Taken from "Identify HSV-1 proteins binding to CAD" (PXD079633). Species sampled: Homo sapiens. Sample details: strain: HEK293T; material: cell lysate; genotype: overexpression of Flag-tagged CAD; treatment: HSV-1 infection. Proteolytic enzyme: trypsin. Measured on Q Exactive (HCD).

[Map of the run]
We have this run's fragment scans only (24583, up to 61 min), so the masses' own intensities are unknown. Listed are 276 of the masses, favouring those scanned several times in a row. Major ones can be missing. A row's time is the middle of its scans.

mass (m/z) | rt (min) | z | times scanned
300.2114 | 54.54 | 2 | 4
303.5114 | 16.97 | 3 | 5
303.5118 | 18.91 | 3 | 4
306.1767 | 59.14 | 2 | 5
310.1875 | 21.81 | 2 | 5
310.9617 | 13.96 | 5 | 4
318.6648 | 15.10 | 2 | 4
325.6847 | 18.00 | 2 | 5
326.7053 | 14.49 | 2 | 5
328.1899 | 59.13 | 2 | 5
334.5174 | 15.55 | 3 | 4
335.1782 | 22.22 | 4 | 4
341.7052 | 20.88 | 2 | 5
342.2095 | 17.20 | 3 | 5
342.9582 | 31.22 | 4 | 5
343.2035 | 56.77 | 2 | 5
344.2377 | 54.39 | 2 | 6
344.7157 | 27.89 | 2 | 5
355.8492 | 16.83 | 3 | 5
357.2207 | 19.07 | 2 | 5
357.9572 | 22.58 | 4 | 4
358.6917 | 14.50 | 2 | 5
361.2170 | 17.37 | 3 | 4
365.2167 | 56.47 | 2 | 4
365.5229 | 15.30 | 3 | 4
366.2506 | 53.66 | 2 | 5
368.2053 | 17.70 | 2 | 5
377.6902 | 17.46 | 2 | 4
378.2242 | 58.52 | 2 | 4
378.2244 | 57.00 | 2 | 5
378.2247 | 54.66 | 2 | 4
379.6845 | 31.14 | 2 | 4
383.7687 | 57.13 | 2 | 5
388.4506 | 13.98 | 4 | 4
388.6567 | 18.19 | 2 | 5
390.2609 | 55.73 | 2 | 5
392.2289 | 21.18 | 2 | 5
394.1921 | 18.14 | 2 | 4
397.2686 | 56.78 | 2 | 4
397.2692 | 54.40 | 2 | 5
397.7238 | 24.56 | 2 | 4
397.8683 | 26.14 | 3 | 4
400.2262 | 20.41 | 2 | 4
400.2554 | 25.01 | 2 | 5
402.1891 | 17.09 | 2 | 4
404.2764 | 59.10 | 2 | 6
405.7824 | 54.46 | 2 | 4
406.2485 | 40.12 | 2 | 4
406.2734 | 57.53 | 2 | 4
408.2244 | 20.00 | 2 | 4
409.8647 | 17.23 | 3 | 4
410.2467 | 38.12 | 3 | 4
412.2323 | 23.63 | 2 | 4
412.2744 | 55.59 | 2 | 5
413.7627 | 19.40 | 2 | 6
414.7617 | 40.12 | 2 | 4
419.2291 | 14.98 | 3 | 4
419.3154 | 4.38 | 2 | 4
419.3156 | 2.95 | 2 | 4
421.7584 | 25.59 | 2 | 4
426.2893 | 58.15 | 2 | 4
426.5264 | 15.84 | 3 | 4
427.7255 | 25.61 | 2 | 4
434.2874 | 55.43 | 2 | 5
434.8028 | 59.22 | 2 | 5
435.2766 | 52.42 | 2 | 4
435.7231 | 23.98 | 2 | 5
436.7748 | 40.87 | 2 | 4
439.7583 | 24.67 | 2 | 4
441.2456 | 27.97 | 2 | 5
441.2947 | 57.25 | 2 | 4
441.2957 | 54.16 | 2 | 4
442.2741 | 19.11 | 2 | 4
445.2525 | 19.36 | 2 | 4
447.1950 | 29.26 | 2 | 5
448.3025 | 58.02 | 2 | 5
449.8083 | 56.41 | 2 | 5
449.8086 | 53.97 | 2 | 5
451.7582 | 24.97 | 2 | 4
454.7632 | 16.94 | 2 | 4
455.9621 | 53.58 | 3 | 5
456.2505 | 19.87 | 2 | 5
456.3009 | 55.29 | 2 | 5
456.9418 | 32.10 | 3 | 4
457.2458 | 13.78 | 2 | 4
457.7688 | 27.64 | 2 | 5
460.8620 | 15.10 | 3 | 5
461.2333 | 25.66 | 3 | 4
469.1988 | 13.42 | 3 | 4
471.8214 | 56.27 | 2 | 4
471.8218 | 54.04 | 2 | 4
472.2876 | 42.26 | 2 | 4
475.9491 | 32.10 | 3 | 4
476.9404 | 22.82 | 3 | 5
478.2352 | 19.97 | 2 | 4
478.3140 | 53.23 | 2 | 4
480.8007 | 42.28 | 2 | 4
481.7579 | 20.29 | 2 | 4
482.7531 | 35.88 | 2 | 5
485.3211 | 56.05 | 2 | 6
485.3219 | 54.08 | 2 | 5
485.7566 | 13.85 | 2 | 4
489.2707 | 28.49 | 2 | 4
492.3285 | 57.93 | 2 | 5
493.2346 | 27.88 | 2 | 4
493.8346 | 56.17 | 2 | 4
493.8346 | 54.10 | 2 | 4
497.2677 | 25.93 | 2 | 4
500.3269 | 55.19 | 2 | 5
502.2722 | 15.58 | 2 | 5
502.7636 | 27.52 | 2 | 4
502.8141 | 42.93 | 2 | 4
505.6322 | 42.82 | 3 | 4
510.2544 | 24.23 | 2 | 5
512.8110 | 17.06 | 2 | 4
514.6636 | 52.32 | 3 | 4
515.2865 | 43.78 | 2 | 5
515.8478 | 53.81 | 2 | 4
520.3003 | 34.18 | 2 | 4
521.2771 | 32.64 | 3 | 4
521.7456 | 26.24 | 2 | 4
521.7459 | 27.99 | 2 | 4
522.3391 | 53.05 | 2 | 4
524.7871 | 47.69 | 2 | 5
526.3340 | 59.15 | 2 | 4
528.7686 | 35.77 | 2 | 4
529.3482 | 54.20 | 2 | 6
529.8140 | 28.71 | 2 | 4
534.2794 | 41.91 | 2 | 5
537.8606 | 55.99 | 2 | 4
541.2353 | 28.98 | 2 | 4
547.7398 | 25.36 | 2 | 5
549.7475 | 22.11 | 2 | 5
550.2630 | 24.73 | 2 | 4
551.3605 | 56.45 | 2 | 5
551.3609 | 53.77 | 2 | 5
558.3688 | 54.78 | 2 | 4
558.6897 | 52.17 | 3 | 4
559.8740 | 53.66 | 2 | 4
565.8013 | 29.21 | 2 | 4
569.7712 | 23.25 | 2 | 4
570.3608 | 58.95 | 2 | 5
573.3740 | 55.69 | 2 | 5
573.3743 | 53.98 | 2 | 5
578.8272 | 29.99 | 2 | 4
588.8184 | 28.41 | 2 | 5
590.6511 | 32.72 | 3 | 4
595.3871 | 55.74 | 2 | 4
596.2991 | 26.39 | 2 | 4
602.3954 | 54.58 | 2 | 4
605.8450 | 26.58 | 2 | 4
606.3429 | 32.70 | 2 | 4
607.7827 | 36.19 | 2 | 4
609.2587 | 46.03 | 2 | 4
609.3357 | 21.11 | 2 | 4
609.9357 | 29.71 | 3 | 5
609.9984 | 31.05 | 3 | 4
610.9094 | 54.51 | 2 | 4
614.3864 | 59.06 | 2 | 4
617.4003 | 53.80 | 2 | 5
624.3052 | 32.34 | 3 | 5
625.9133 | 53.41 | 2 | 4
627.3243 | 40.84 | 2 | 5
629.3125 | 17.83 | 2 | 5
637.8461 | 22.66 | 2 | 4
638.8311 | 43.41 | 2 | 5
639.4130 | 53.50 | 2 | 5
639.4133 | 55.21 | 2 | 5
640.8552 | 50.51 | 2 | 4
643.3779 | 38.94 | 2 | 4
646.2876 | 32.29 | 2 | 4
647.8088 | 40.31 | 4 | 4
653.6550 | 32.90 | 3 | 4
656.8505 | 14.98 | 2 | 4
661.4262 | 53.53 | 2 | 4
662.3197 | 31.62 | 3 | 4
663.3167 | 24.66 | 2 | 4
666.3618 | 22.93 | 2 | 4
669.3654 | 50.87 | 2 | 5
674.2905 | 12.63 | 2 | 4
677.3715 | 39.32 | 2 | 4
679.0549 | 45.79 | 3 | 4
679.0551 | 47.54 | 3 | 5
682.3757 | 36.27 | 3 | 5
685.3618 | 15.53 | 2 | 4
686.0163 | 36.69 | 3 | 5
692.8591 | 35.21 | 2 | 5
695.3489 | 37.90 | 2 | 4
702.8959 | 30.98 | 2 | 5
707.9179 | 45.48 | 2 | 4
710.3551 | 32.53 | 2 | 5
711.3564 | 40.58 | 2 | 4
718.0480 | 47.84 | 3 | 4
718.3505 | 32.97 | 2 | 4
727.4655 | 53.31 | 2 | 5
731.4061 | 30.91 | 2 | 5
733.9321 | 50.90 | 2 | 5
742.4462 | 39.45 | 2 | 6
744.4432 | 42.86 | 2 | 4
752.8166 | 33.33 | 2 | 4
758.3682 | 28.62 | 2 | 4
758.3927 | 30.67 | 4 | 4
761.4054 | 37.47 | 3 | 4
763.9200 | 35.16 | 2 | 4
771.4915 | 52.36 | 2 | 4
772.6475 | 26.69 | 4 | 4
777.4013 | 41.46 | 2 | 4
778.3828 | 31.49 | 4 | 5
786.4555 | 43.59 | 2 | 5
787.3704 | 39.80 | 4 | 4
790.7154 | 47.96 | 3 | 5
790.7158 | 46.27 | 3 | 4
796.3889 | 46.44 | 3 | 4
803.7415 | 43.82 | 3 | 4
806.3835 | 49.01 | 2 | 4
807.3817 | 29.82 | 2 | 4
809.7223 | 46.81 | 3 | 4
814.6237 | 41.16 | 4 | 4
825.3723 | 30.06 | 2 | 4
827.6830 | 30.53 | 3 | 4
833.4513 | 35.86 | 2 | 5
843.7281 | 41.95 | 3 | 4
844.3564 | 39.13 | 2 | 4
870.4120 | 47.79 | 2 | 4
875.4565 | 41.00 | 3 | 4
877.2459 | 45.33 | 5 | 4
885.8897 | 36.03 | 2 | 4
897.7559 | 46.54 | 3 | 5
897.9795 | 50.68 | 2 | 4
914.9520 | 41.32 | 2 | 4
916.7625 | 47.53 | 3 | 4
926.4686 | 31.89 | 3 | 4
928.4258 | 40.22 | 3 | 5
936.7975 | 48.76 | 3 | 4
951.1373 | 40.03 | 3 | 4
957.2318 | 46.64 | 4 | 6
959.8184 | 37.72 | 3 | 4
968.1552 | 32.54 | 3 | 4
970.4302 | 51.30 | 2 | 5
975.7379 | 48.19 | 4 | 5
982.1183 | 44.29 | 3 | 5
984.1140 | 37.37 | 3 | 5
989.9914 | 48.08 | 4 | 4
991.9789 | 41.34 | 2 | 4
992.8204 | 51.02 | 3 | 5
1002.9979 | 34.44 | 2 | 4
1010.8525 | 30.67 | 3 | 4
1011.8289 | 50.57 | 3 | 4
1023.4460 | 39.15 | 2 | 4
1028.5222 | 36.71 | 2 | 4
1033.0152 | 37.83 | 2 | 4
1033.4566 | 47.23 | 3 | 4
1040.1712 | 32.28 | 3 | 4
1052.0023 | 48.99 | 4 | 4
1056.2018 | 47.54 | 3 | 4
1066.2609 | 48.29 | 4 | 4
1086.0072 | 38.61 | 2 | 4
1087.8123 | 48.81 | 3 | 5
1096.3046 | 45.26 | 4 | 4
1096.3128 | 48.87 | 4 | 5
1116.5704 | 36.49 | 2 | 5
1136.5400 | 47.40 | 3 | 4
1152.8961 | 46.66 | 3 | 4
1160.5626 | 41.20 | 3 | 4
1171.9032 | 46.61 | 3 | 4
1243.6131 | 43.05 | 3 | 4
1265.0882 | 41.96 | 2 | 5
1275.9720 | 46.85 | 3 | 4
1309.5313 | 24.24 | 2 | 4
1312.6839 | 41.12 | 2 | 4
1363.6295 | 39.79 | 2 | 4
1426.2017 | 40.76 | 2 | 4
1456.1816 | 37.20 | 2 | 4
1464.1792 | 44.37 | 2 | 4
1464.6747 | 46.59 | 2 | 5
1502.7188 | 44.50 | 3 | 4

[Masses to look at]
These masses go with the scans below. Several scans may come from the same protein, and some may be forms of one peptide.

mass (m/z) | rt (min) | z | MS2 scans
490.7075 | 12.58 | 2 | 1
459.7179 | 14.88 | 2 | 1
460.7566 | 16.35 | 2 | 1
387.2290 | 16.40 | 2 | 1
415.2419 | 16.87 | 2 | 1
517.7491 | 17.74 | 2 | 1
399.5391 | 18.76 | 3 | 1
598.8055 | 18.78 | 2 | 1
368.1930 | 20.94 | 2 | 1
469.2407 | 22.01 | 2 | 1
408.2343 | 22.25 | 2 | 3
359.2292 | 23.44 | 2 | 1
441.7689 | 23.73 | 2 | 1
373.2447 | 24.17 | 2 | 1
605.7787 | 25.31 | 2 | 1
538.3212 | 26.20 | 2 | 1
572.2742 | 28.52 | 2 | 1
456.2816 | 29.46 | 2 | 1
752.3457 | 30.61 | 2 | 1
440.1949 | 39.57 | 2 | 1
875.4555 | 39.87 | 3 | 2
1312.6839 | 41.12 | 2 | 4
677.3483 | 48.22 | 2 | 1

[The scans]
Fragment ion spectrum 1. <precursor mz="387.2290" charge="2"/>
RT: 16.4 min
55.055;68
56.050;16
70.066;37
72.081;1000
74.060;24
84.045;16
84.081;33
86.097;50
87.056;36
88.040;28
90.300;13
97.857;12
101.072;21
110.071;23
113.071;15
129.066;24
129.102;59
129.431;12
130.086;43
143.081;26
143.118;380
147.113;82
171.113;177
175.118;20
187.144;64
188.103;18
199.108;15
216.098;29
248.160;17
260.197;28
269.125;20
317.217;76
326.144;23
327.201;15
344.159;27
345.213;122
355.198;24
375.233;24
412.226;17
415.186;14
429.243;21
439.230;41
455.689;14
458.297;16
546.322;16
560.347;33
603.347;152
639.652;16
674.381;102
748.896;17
What each peak is: nothing assigned
Peptide: none found

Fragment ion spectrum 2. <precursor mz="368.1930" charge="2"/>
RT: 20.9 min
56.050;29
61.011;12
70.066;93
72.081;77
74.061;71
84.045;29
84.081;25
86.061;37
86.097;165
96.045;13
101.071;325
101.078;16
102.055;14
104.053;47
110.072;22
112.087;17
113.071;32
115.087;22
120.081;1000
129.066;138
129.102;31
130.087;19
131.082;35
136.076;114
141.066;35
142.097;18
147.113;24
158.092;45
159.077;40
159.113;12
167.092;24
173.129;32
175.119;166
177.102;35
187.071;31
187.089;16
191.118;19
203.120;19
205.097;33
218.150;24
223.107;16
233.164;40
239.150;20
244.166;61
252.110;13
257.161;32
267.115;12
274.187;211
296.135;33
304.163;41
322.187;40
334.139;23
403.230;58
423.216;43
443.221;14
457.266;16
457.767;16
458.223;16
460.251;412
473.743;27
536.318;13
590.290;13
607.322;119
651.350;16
What each peak is:
- imm(F), 120.081
- y4, 460.251
- a2, 101.071
- y2, 274.187
- y1, 175.119
- b2, 129.066
- y5, 607.322
- imm(V), 72.081
- y3, 403.230
- y1-17, 158.092
- y5(2+), 304.163
- int. GE-28, 159.077
- int. FG-28, 177.102
- int. FG, 205.097
- y2-17, 257.161
- int. GE, 187.071
- imm(E-18), 84.045
- int. FGE, 334.139
- imm(R-17), 112.087
- y4-17, 443.221
- imm(E), 102.055
- y5-17, 590.290
Peptide: GAFGEVR - medium
Protein: Serine/threonine-protein kinase 38 (STK38, Q15208) (or a close relative), if the peptide is right

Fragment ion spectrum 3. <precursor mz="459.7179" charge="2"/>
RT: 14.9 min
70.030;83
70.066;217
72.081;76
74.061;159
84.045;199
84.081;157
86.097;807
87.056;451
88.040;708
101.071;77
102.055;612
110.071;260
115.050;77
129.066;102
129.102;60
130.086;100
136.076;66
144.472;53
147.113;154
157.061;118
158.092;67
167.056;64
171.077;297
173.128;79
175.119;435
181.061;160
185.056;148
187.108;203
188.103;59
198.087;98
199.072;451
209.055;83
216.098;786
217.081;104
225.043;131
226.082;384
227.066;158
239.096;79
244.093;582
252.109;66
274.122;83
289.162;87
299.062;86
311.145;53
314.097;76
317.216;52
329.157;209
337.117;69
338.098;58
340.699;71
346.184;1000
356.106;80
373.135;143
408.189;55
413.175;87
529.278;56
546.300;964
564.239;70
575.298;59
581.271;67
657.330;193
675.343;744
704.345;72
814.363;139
What each peak is:
- y3, 346.184
- y5, 546.300
- imm(L/I), 86.097
- a2, 216.098
- y6, 675.343
- imm(E), 102.055
- b2, 244.093
- a1, 87.056
- int. ES-18, 199.072
- y1, 175.119
- b2-18, 226.082
- y3-17, 329.157
- imm(E-18), 84.045
- y6-18, 657.330
- b2-17, 227.066
- b3, 373.135
- int. ES, 217.081
- y2, 289.162
- b3-17, 356.106
- y1-17, 158.092
- y5-17, 529.278
Peptide: NEESLGNR - high
Protein: Eukaryotic translation initiation factor 4B (EIF4B, P23588)

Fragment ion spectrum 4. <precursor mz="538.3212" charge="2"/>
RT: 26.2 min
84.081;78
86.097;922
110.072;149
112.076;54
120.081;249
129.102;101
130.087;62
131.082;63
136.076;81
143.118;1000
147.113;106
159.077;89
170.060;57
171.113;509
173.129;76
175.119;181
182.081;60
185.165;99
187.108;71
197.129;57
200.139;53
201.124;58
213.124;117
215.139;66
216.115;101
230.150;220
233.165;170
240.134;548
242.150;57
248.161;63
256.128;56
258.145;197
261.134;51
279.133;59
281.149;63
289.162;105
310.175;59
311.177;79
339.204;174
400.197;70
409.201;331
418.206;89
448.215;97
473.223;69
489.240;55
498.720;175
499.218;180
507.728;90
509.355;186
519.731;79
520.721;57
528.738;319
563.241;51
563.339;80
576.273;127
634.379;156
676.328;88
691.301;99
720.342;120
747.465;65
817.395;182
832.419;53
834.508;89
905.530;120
What each peak is:
- a2, 143.118
- imm(L/I), 86.097
- b2, 171.113
- y2-18, 230.150
- y6, 634.379
- y9, 905.530
- y1, 147.113
- y1-18, 129.102
- y5, 563.339
- imm(K-17), 84.081
- y7, 747.465
- y2, 248.161
- y1-17, 130.087
- b3, 242.150
Peptide: VAASLATTLTK - high
Protein: Coatomer subunit beta (COPB1, P53618)

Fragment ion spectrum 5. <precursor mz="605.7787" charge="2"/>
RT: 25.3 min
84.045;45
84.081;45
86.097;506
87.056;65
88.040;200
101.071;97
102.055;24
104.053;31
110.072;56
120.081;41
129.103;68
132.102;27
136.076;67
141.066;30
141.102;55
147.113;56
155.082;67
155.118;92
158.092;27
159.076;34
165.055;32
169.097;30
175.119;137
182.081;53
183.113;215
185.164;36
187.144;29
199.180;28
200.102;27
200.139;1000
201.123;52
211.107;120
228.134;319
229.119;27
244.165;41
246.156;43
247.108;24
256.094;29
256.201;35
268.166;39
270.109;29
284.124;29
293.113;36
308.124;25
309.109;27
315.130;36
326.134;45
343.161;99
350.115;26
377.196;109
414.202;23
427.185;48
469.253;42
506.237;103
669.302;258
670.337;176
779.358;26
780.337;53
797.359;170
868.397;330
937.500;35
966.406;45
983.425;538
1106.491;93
What each peak is:
- a2, 200.139
- y8, 983.425
- imm(L/I), 86.097
- y7, 868.397
- b2, 228.134
- y5, 669.302
- imm(D), 88.040
- y6, 797.359
- y1, 175.119
- b2-17, 211.107
- y3, 377.196
- y4, 506.237
- b3, 343.161
- imm(Q), 101.071
- imm(Y), 136.076
- a1, 87.056
- y6-17, 780.337
- int. LD-28, 201.123
- imm(E-18), 84.045
- y8-17, 966.406
- b3-17, 326.134
- y2, 246.156
- int. DAQ, 315.130
- int. YE, 293.113
- imm(M), 104.053
- int. AQ, 200.102
- int. LD, 229.119
- y1-17, 158.092
- y6-18, 779.358
- imm(E), 102.055
- b4, 414.202
Peptide: NLDAQYEMAR - high
Protein: Arginine/serine-rich coiled-coil protein 2 (RSRC2, Q7L4I2)

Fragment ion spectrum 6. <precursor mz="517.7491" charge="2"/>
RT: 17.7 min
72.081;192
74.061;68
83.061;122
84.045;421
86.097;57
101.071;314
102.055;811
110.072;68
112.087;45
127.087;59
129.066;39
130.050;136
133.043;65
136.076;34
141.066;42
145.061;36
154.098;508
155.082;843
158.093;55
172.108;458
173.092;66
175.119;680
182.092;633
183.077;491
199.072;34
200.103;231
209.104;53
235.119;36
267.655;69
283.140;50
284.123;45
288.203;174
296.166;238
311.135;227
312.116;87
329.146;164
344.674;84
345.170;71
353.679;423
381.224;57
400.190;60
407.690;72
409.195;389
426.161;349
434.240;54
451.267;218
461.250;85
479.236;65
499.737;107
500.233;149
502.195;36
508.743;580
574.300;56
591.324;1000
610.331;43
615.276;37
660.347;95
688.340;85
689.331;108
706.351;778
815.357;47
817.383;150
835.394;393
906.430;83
What each peak is:
- imm(E), 102.055
- y6, 706.351
- b2-18, 182.092
- prec-18(2+), 508.743
- b2-17, 183.077
- a2, 172.108
- imm(E-18), 84.045
- y7, 835.394
- a1, 101.071
- b2, 200.103
- b3-18, 311.135
- b3, 329.146
- y7-18, 817.383
- y1-17, 130.050
- y6-17, 689.331
- b3-17, 312.116
- y8, 906.430
- imm(L/I), 86.097
- y1-18, 129.066
Peptide: QAEAFLNNQ - fairly high
Protein: Spectrin beta chain, non-erythrocytic 1 (SPTBN1, Q01082)

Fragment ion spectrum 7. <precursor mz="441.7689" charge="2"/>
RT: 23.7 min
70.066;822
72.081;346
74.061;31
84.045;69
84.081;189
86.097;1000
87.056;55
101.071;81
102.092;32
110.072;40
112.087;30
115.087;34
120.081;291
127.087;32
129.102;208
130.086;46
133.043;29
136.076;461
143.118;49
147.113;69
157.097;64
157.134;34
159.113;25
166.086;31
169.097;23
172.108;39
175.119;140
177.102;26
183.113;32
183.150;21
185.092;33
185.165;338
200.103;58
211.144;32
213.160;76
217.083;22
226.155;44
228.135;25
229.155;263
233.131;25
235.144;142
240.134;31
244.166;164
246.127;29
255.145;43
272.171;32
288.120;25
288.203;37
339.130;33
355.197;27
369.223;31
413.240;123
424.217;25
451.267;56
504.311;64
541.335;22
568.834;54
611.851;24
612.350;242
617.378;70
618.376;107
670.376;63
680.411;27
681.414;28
What each peak is:
- imm(L/I), 86.097
- imm(P), 70.066
- imm(V), 72.081
- a2, 185.165
- y2, 229.155
- imm(K-17), 84.081
- y4, 413.240
- b2, 213.160
- imm(E-18), 84.045
- int. PS-28, 157.097
- y6, 670.376
- int. KP, 226.155
- int. PS, 185.092
- y2-18, 211.144
- int. EKP, 355.197
- y5, 541.335
Peptide: LVEKPSPL - low
Protein: Coatomer subunit beta (COPB1, P53618), if the peptide is right

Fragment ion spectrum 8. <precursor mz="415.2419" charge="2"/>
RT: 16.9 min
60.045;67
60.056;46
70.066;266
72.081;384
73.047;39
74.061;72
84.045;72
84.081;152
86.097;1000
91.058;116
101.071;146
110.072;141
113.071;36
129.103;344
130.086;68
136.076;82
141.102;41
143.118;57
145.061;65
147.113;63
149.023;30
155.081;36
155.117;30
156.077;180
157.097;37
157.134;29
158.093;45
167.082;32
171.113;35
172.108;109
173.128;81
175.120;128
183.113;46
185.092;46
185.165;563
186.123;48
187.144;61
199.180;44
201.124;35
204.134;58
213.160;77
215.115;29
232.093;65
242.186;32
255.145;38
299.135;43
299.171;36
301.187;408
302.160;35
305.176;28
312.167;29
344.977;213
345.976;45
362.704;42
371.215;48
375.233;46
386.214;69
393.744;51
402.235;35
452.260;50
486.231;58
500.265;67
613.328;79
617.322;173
What each peak is:
- imm(L/I), 86.097
- a2, 185.165
- y3, 301.187
- imm(V), 72.081
- y1-18, 129.103
- imm(P), 70.066
- y7, 617.322
- imm(K-17), 84.081
- b2, 213.160
- imm(T), 74.061
- y1-17, 130.086
- y1, 147.113
- y2, 204.134
- y2-18, 186.123
- int. VG, 157.097
- int. PG, 155.081
- y4, 402.235
- a3, 242.186
Peptide: LVGGTTPGK - medium
Protein: Succinate--CoA ligase [ADP/GDP-forming] subunit alpha, mitochondrial (SUCLG1, P53597), if the peptide is right

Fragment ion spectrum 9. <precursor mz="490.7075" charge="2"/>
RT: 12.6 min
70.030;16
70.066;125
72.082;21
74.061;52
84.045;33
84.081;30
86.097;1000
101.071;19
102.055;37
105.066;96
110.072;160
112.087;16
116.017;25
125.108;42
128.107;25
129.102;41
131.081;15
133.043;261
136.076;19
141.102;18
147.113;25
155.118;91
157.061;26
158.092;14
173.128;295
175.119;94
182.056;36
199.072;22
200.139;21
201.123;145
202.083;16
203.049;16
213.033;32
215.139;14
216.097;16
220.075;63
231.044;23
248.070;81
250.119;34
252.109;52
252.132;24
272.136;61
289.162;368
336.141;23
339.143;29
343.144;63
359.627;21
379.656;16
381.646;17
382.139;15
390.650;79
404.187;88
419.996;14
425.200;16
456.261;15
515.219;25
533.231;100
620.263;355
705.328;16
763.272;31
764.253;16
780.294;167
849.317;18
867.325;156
What each peak is:
- imm(L/I), 86.097
- y2, 289.162
- y5, 620.263
- a2, 173.128
- imm(C(cam)), 133.043
- y6, 780.294
- y7, 867.325
- b2, 201.123
- y4, 533.231
- y1, 175.119
- y3, 404.187
- int. SC(cam), 248.070
- y6(2+), 390.650
- int. SC(cam)-28, 220.075
- b3-18, 343.144
- y2-17, 272.136
- imm(E), 102.055
- imm(E-18), 84.045
- y6-17, 763.272
- y4-18, 515.219
- y7-18, 849.317
- y6-18(2+), 381.646
- imm(R-17), 112.087
- y6-17(2+), 382.139
- y1-17, 158.092
Peptide: LSC(cam)SEDNR - high
Protein: Methylosome protein WDR77 (WDR77, Q9BQA1)

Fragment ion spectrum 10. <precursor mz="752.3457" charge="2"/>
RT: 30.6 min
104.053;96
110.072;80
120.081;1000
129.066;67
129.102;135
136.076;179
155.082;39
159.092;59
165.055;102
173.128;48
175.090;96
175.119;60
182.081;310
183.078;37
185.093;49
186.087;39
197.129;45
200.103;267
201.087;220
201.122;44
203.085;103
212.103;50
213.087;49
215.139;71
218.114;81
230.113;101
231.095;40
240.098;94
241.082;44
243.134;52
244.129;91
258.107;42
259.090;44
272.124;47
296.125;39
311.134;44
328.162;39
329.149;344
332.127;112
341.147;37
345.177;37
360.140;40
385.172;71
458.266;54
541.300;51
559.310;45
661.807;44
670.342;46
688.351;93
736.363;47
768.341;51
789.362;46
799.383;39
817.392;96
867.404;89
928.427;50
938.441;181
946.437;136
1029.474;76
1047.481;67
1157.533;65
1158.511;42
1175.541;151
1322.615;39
What each peak is:
- imm(F), 120.081
- y2, 329.149
- y1, 182.081
- imm(Y), 136.076
- b10, 1175.541
- b8, 946.437
- int. TQ, 230.113
- b7, 817.392
- b6, 688.351
- b2, 244.129
- b9-18, 1029.474
- int. TL, 215.139
- b9, 1047.481
- b10-18, 1157.533
- b4, 458.266
- b5-18, 541.300
- int. TQ-18, 212.103
- b8-18, 928.427
- b6-18, 670.342
- b5, 559.310
- int. TL-18, 197.129
- int. EE, 259.090
- int. EE-18, 241.082
- b11(2+), 661.807
- b10-17, 1158.511
- int. TEE, 360.140
- b11, 1322.615
- b7-18, 799.383
- b3, 345.177
Peptide: KDTLTEEETQFY - high
Protein: Serine/threonine-protein kinase 38 (STK38, Q15208) (or a close relative)

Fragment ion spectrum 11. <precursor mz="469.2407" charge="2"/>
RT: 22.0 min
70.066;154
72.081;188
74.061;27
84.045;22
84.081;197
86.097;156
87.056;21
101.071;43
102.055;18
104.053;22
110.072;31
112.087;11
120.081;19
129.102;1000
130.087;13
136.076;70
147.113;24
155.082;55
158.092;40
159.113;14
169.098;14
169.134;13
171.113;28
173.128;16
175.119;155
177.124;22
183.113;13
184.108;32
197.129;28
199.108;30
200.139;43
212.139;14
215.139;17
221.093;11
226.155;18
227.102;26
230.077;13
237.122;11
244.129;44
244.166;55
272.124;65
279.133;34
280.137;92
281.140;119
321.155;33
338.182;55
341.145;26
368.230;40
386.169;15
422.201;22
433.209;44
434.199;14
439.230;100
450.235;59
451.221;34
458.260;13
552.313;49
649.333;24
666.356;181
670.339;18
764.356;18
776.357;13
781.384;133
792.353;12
What each peak is:
- a1, 129.102
- imm(V), 72.081
- y5, 666.356
- imm(L/I), 86.097
- y1, 175.119
- y6, 781.384
- y3, 439.230
- imm(Y), 136.076
- b2, 272.124
- y2, 338.182
- y4, 552.313
- a2, 244.129
- y1-17, 158.092
- y2-17, 321.155
- int. LT-18, 197.129
- imm(T), 74.061
- y5-17, 649.333
- y3-17, 422.201
- imm(N), 87.056
- y6-17, 764.356
- int. LT, 215.139
- b3, 386.169
- int. DN, 230.077
- imm(R-17), 112.087
Peptide: (cam)-VDNLTYR - fairly high
Protein: Serine/arginine-rich splicing factor 2 (SRSF2, Q01130) (or a close relative)

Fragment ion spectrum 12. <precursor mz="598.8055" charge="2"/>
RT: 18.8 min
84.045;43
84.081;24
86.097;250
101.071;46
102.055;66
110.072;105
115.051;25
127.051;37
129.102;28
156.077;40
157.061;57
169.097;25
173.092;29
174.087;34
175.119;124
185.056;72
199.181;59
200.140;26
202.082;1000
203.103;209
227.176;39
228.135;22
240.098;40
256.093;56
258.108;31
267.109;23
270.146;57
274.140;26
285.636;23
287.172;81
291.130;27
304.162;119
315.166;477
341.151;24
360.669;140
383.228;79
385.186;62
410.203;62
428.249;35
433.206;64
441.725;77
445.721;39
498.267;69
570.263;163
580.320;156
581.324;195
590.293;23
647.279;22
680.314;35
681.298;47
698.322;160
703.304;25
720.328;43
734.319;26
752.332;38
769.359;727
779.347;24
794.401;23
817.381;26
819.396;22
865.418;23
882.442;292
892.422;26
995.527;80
What each peak is:
- b2, 202.082
- y6, 769.359
- b3, 315.166
- y7, 882.442
- imm(L/I), 86.097
- y4, 570.263
- y5, 698.322
- y1, 175.119
- y2, 304.162
- imm(H), 110.072
- a3, 287.172
- y8, 995.527
- y7(2+), 441.725
- b2-17, 185.056
- y8(2+), 498.267
- imm(E), 102.055
- y3, 433.206
- y6(2+), 385.186
- int. LI-28, 199.181
- y5-17, 681.298
- imm(Q), 101.071
- imm(E-18), 84.045
- int. LI, 227.176
- y6-17, 752.332
- y5-18, 680.314
- b4, 428.249
- a2, 174.087
- int. NL-28, 200.140
- y5-17(2+), 341.151
- y7-17, 865.418
- prec-17(2+), 590.293
- int. HE, 267.109
- int. NL, 228.135
Peptide: SNLIAQHEER - high
Protein: Serine/threonine-protein kinase 38 (STK38, Q15208)

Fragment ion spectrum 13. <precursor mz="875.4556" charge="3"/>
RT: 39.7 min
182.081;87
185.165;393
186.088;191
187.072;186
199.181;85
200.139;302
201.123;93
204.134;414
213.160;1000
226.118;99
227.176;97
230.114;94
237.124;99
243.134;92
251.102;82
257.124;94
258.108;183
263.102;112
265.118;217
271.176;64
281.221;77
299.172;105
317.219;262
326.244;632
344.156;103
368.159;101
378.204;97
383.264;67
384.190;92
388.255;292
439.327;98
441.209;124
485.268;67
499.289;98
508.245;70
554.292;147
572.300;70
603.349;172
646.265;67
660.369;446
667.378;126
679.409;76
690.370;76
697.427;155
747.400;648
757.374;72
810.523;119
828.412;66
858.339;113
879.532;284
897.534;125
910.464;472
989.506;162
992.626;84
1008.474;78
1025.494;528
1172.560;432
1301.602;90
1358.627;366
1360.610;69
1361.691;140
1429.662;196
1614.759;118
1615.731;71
What each peak is:
- b2, 213.160
- y8, 747.400
- b3, 326.244
- y10, 1025.494
- y9, 910.464
- y7, 660.369
- y11, 1172.560
- a2, 185.165
- y13, 1358.627
- y2-18, 200.139
- y4, 388.255
- b10-18, 879.532
- y3, 317.219
- y14, 1429.662
- int. GQ, 186.088
- int. GE, 187.072
- int. AGE, 258.108
- y6, 603.349
- b8, 697.427
- b10, 897.534
- int. FD, 263.102
- int. IGQ, 299.172
- int. GSQA, 344.156
- y5-17, 499.289
- b4, 439.327
- int. LI, 227.176
- int. GQA, 257.124
- y2-17, 201.123
- y12, 1301.602
- int. LI-28, 199.181
- int. YS, 251.102
- y10-17, 1008.474
- b8-18, 679.409
Peptide: VLILGSGGLSIGQAGEFDYSGSQAVKA - high
Protein: Carbamoyl-phosphate synthase [ammonia], mitochondrial (CPS1, P31327)

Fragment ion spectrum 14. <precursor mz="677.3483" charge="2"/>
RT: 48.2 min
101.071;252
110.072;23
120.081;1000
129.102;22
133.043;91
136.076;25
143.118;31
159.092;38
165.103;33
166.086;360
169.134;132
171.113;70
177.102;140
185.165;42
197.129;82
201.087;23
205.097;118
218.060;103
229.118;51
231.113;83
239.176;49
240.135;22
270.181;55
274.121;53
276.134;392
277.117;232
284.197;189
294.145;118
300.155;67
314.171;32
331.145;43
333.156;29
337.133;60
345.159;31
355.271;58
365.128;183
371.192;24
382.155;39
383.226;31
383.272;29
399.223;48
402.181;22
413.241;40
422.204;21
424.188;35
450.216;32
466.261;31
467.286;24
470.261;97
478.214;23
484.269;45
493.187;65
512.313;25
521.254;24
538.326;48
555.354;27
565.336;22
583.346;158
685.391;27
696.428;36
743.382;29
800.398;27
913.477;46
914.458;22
What each peak is:
- imm(F), 120.081
- y2-18, 276.134
- y1, 166.086
- imm(Q), 101.071
- y2-17, 277.117
- b3, 284.197
- int. C(cam)GF, 365.128
- b6, 583.346
- int. GF-28, 177.102
- int. GF, 205.097
- y2, 294.145
- int. C(cam)G, 218.060
- imm(C(cam)), 133.043
- b2, 171.113
- int. VEA, 300.155
- int. C(cam)GFQ, 493.187
- int. GLV, 270.181
- int. LC(cam), 274.121
- int. VE, 229.118
- int. GLVE, 399.223
- b9, 913.477
- int. LC(cam)G, 331.145
- int. LVEA, 413.241
- b7, 696.428
- y3-17, 424.188
- int. EAL, 314.171
- int. ALC(cam), 345.159
- a2, 143.118
- int. GFQ, 333.156
- a6, 555.354
- b5, 512.313
- int. EA, 201.087
- int. LC(cam)GF, 478.214
- int. ALC(cam)G, 402.181
- b6-18, 565.336
Peptide: IGLVEALC(cam)GFQF - high
Protein: DnaJ homolog subfamily A member 2 (DNAJA2, O60884)

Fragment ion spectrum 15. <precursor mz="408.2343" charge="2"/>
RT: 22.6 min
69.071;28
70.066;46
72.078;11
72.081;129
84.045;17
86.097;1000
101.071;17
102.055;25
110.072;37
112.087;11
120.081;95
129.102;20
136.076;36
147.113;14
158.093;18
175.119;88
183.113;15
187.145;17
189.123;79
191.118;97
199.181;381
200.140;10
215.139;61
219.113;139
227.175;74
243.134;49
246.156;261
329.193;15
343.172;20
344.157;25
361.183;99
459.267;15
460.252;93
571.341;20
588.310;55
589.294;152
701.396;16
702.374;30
What each peak is:
- imm(L/I), 86.097
- a2, 199.181
- y5, 589.294
- imm(V), 72.081
- y3, 361.183
- y4, 460.252
- y1, 175.119
- b2, 227.175
- int. LE-28, 215.139
- int. LE, 243.134
- y6, 702.374
- y3-17, 344.157
- imm(E), 102.055
- y3-18, 343.172
- y1-17, 158.093
- imm(E-18), 84.045
- imm(R-17), 112.087
Peptide: LLEVEGR - fairly high
Protein: TMF-regulated nuclear protein 1 (TRNP1, Q6NT89)

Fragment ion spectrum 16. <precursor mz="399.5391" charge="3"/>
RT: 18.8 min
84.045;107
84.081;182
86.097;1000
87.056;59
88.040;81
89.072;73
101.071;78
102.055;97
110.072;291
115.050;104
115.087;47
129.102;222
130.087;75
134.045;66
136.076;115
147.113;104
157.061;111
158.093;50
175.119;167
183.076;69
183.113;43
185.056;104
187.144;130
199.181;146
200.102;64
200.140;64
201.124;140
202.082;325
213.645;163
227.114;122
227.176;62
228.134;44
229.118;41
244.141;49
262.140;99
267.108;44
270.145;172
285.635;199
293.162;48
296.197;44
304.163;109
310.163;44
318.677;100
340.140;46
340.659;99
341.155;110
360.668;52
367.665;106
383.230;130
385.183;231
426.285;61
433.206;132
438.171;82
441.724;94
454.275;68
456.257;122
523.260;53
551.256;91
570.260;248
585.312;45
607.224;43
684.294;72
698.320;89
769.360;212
The same neutral mass as scan 12, at another charge and at about the same time. Shared peaks include scan 12's y1, y2, y3, y4, y5, y6, y6(2+) and y7(2+).
What each peak is:
- imm(L/I), 86.097
- b2, 202.082
- imm(H), 110.072
- y4, 570.260
- y6(2+), 385.183
- y6, 769.360
- y4(2+), 285.635
- y1, 175.119
- int. LI-28, 199.181
- y3, 433.206
- y5-17(2+), 341.155
- y2, 304.163
- imm(E-18), 84.045
- b2-17, 185.056
- y5-18(2+), 340.659
- imm(E), 102.055
- y7(2+), 441.724
- y5, 698.320
- imm(Q), 101.071
- int. NL-28, 200.140
- int. AQ, 200.102
- int. LI, 227.176
- imm(N), 87.056
- y1-17, 158.093
- int. NL, 228.134
- int. HE, 267.108
Peptide: SNLIAQHEER - high
Protein: Serine/threonine-protein kinase 38 (STK38, Q15208)

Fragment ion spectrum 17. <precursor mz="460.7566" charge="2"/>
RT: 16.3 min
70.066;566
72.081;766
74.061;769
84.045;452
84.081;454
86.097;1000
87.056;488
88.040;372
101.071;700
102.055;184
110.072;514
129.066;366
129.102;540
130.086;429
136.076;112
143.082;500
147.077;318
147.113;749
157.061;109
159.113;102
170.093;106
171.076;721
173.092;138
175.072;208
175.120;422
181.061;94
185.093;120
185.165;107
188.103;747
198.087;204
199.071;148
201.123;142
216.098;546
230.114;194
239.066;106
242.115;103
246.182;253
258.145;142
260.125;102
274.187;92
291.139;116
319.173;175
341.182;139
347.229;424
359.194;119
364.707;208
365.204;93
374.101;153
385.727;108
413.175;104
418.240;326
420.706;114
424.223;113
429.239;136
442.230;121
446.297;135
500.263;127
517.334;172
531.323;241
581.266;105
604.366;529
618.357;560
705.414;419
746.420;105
What each peak is:
- imm(T), 74.061
- imm(V), 72.081
- y1, 147.113
- a2, 188.103
- b2, 216.098
- y1-18, 129.102
- y6, 604.366
- a1, 87.056
- imm(K-17), 84.081
- y1-17, 130.086
- y3, 347.229
- y7, 705.414
- y2, 246.182
- b2-18, 198.087
- y5, 517.334
- b2-17, 199.071
- int. SAV, 258.145
- y4, 446.297
- int. TSAV, 359.194
- int. TSA-18, 242.115
- int. TSA, 260.125
Peptide: NTTSAVTVK - high
Protein: Large ribosomal subunit protein eL43 (RPL37A, P61513)

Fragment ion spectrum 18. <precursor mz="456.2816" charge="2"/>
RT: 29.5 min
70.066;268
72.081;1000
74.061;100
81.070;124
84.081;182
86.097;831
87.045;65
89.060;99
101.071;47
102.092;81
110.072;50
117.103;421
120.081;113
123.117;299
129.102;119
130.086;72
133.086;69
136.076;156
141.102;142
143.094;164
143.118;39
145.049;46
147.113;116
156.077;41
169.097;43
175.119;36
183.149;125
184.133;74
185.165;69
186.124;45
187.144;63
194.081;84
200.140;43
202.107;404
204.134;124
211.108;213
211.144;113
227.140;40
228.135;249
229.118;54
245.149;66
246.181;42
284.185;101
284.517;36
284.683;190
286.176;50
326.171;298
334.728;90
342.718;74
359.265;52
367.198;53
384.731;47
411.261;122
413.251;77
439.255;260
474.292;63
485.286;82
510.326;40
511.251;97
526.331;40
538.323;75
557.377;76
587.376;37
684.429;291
What each peak is:
- imm(V), 72.081
- imm(L/I), 86.097
- int. PLD, 326.171
- y6, 684.429
- imm(P), 70.066
- int. PLDL, 439.255
- b2, 228.135
- b2-17, 211.108
- imm(K-17), 84.081
- y1-18, 129.102
- y1, 147.113
- int. PLDLV, 538.323
- y6(2+), 342.718
- y1-17, 130.086
- y4, 474.292
- y3, 359.265
- imm(Q), 101.071
- a2, 200.140
- y2, 246.181
- y5, 587.376
Peptide: VQPLDLVK - high
Protein: Mitochondrial 2-oxoglutarate/malate carrier protein (SLC25A11, Q02978)

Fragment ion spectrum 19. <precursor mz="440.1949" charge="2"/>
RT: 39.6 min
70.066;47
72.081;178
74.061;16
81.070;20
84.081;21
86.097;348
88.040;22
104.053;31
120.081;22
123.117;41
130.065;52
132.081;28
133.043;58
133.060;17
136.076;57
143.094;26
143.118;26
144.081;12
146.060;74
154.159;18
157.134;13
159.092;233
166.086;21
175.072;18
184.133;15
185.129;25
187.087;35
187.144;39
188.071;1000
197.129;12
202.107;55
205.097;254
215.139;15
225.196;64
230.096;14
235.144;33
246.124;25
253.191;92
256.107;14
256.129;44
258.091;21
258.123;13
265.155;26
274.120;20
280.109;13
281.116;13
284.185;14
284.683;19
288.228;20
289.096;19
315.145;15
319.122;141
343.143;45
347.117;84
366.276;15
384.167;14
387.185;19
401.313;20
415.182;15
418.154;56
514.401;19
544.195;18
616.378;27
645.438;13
What each peak is: nothing assigned
Peptide: no confident match

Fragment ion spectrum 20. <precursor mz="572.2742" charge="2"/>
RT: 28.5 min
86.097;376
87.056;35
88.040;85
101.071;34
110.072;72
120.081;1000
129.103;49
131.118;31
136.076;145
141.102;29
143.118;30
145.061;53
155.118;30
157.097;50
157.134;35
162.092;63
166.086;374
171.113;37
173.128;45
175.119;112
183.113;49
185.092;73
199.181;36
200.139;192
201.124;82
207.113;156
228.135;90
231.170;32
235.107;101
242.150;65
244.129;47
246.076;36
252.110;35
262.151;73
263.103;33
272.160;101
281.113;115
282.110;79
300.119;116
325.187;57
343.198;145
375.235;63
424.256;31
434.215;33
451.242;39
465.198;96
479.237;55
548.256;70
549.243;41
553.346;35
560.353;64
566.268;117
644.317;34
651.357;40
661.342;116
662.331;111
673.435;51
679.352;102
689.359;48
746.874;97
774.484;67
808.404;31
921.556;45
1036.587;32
What each peak is:
- imm(F), 120.081
- imm(L/I), 86.097
- y1, 166.086
- a2, 200.139
- b5, 566.268
- b6-18, 661.342
- int. PSD, 300.119
- y2, 281.113
- b6-17, 662.331
- b6, 679.352
- y4, 465.198
- b2, 228.135
- imm(D), 88.040
- int. SL, 201.124
- int. PSD-18, 282.110
- int. PS, 185.092
- imm(H), 110.072
- b5-18, 548.256
- b4, 479.237
- int. PS-28, 157.097
- int. SL-18, 183.113
- int. SL-28, 173.128
- b5-17, 549.243
- a6, 651.357
- a4, 451.242
- int. NH, 252.110
- a1, 87.056
- y2-18, 263.103
Peptide: NLNHSLPSDF - high
Protein: Serine/threonine-protein kinase 38 (STK38, Q15208)

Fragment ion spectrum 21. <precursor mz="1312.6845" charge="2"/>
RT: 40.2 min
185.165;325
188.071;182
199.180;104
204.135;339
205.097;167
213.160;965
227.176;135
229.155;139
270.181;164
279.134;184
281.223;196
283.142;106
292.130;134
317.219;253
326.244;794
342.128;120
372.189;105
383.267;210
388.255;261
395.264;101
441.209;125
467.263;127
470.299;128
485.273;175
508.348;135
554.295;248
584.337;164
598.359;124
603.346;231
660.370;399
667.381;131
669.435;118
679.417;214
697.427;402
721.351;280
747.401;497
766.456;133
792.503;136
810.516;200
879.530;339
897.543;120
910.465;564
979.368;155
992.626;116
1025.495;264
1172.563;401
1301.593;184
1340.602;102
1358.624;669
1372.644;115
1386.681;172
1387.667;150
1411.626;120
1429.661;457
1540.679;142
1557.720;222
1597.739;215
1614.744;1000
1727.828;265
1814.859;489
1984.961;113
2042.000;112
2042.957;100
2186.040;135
The same neutral mass as scan 13, in a different charge state. Shared peaks include that scan's y7, y8, y9, y10, y11, y12, y13 and y14.
What each peak is:
- y16, 1614.744
- b2, 213.160
- b3, 326.244
- y13, 1358.624
- y9, 910.465
- y8, 747.401
- y18, 1814.859
- y14, 1429.661
- b8, 697.427
- y11, 1172.563
- y7, 660.370
- b10-18, 879.530
- a2, 185.165
- y17, 1727.828
- y10, 1025.495
- y4, 388.255
- y3, 317.219
- y6, 603.346
- y15, 1557.720
- b8-18, 679.417
- b9, 810.516
- y12, 1301.593
- b9-18, 792.503
- int. LI, 227.176
- y23, 2186.040
- b10, 897.543
- a8, 669.435
- y20, 1984.961
- y21, 2042.000
- int. LI-28, 199.180
Peptide: VLILGSGGLSIGQAGEFDYSGSQAVKA - high
Protein: Carbamoyl-phosphate synthase [ammonia], mitochondrial (CPS1, P31327)

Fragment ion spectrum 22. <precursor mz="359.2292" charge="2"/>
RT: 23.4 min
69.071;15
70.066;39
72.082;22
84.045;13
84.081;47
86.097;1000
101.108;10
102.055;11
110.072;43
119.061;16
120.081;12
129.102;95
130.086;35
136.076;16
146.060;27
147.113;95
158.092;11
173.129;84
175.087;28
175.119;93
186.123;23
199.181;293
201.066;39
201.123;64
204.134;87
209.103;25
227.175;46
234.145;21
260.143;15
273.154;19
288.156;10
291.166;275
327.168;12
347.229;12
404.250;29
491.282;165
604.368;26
What each peak is:
- imm(L/I), 86.097
- a2, 199.181
- y3, 291.166
- y5, 491.282
- y1, 147.113
- y1-18, 129.102
- y2, 204.134
- int. LS-28, 173.129
- int. LS, 201.123
- imm(K-17), 84.081
- b2, 227.175
- y1-17, 130.086
- y4, 404.250
- y6, 604.368
- y2-18, 186.123
- y3-18, 273.154
- imm(K), 101.108
- int. SIS, 288.156
Peptide: LLSISGK - very low; or ILSLSGK - very low; or LLSLSGK - very low; or LISISGK - very low
I/L variants: identical fragment masses.
Protein: Nucleophosmin (NPM1, P06748) (or a close relative)

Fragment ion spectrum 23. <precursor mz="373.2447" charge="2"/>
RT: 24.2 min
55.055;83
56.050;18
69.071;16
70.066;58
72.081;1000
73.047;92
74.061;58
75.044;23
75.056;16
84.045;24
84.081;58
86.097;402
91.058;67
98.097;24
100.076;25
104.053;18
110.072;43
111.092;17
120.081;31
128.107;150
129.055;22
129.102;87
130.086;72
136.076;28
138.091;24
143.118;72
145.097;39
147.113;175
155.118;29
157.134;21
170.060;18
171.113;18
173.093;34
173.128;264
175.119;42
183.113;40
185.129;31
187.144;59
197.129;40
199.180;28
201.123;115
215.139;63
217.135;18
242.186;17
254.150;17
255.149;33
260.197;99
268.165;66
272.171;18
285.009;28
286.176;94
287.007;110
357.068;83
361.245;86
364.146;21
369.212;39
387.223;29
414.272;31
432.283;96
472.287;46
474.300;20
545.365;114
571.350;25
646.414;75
What each peak is:
- imm(V), 72.081
- imm(L/I), 86.097
- a2, 173.128
- y1, 147.113
- b2, 201.123
- y5, 545.365
- y2, 260.197
- y4, 432.283
- int. TLA, 286.176
- y1-18, 129.102
- y3, 361.245
- y6, 646.414
- y1-17, 130.086
- int. TLA-18, 268.165
- int. TL, 215.139
- int. TL-28, 187.144
- imm(K-17), 84.081
- imm(T), 74.061
- b2-18, 183.113
- int. TL-18, 197.129
- int. AT-28, 145.097
- int. AT, 173.093
- int. LA, 185.129
- y4-18, 414.272
- int. TLAT, 387.223
- int. LA-28, 157.134
- y2-18, 242.186
Peptide: VTLATLK - fairly high
Protein: Nucleophosmin (NPM1, P06748)

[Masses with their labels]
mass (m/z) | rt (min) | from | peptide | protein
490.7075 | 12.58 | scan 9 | LSC(cam)SEDNR | WDR77
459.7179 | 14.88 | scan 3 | NEESLGNR | EIF4B
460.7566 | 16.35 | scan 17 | NTTSAVTVK | RPL37A
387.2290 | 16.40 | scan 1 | unassigned | -
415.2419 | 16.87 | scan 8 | LVGGTTPGK (uncertain) | SUCLG1, if the peptide is right
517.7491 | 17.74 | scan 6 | QAEAFLNNQ | SPTBN1
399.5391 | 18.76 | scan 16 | SNLIAQHEER | STK38
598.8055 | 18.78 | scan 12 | SNLIAQHEER | STK38
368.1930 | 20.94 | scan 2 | GAFGEVR (uncertain) | STK38 (or a close relative), if the peptide is right
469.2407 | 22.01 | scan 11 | (cam)-VDNLTYR | SRSF2 (or a close relative)
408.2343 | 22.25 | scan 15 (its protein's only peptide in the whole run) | LLEVEGR | TRNP1 (rests on one peptide)
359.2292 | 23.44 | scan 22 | LLSISGK (I or L uncertain) | NPM1 (or a close relative)
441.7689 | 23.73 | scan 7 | LVEKPSPL (only a guess) | COPB1, if the peptide is right
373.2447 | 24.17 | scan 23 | VTLATLK | NPM1
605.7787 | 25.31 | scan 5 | NLDAQYEMAR | RSRC2
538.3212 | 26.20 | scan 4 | VAASLATTLTK | COPB1
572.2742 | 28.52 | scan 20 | NLNHSLPSDF | STK38
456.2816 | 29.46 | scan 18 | VQPLDLVK | SLC25A11
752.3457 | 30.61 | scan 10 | KDTLTEEETQFY | STK38 (or a close relative)
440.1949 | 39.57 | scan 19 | unassigned | -
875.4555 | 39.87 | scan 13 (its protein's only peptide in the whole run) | VLILGSGGLSIGQAGEFDYSGSQAVKA | CPS1 (rests on one peptide)
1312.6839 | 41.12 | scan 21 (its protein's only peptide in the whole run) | VLILGSGGLSIGQAGEFDYSGSQAVKA | CPS1 (rests on one peptide)
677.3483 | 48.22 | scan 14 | IGLVEALC(cam)GFQF | DNAJA2

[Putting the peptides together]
- Scans 10, 12, 16 and 20: 3 peptides of Serine/threonine-protein kinase 38 (STK38, Q15208). These scans cover residues 32-41, 181-192 and 248-257 of its 465 residues. 1 of the peptides could also come from a close relative. Scan 2 may belong here too.
- Scans 22 and 23: 2 peptides of Nucleophosmin (NPM1, P06748). These scans cover residues 74-80 and 135-141 of its 294 residues. 1 of the peptides could also come from a close relative.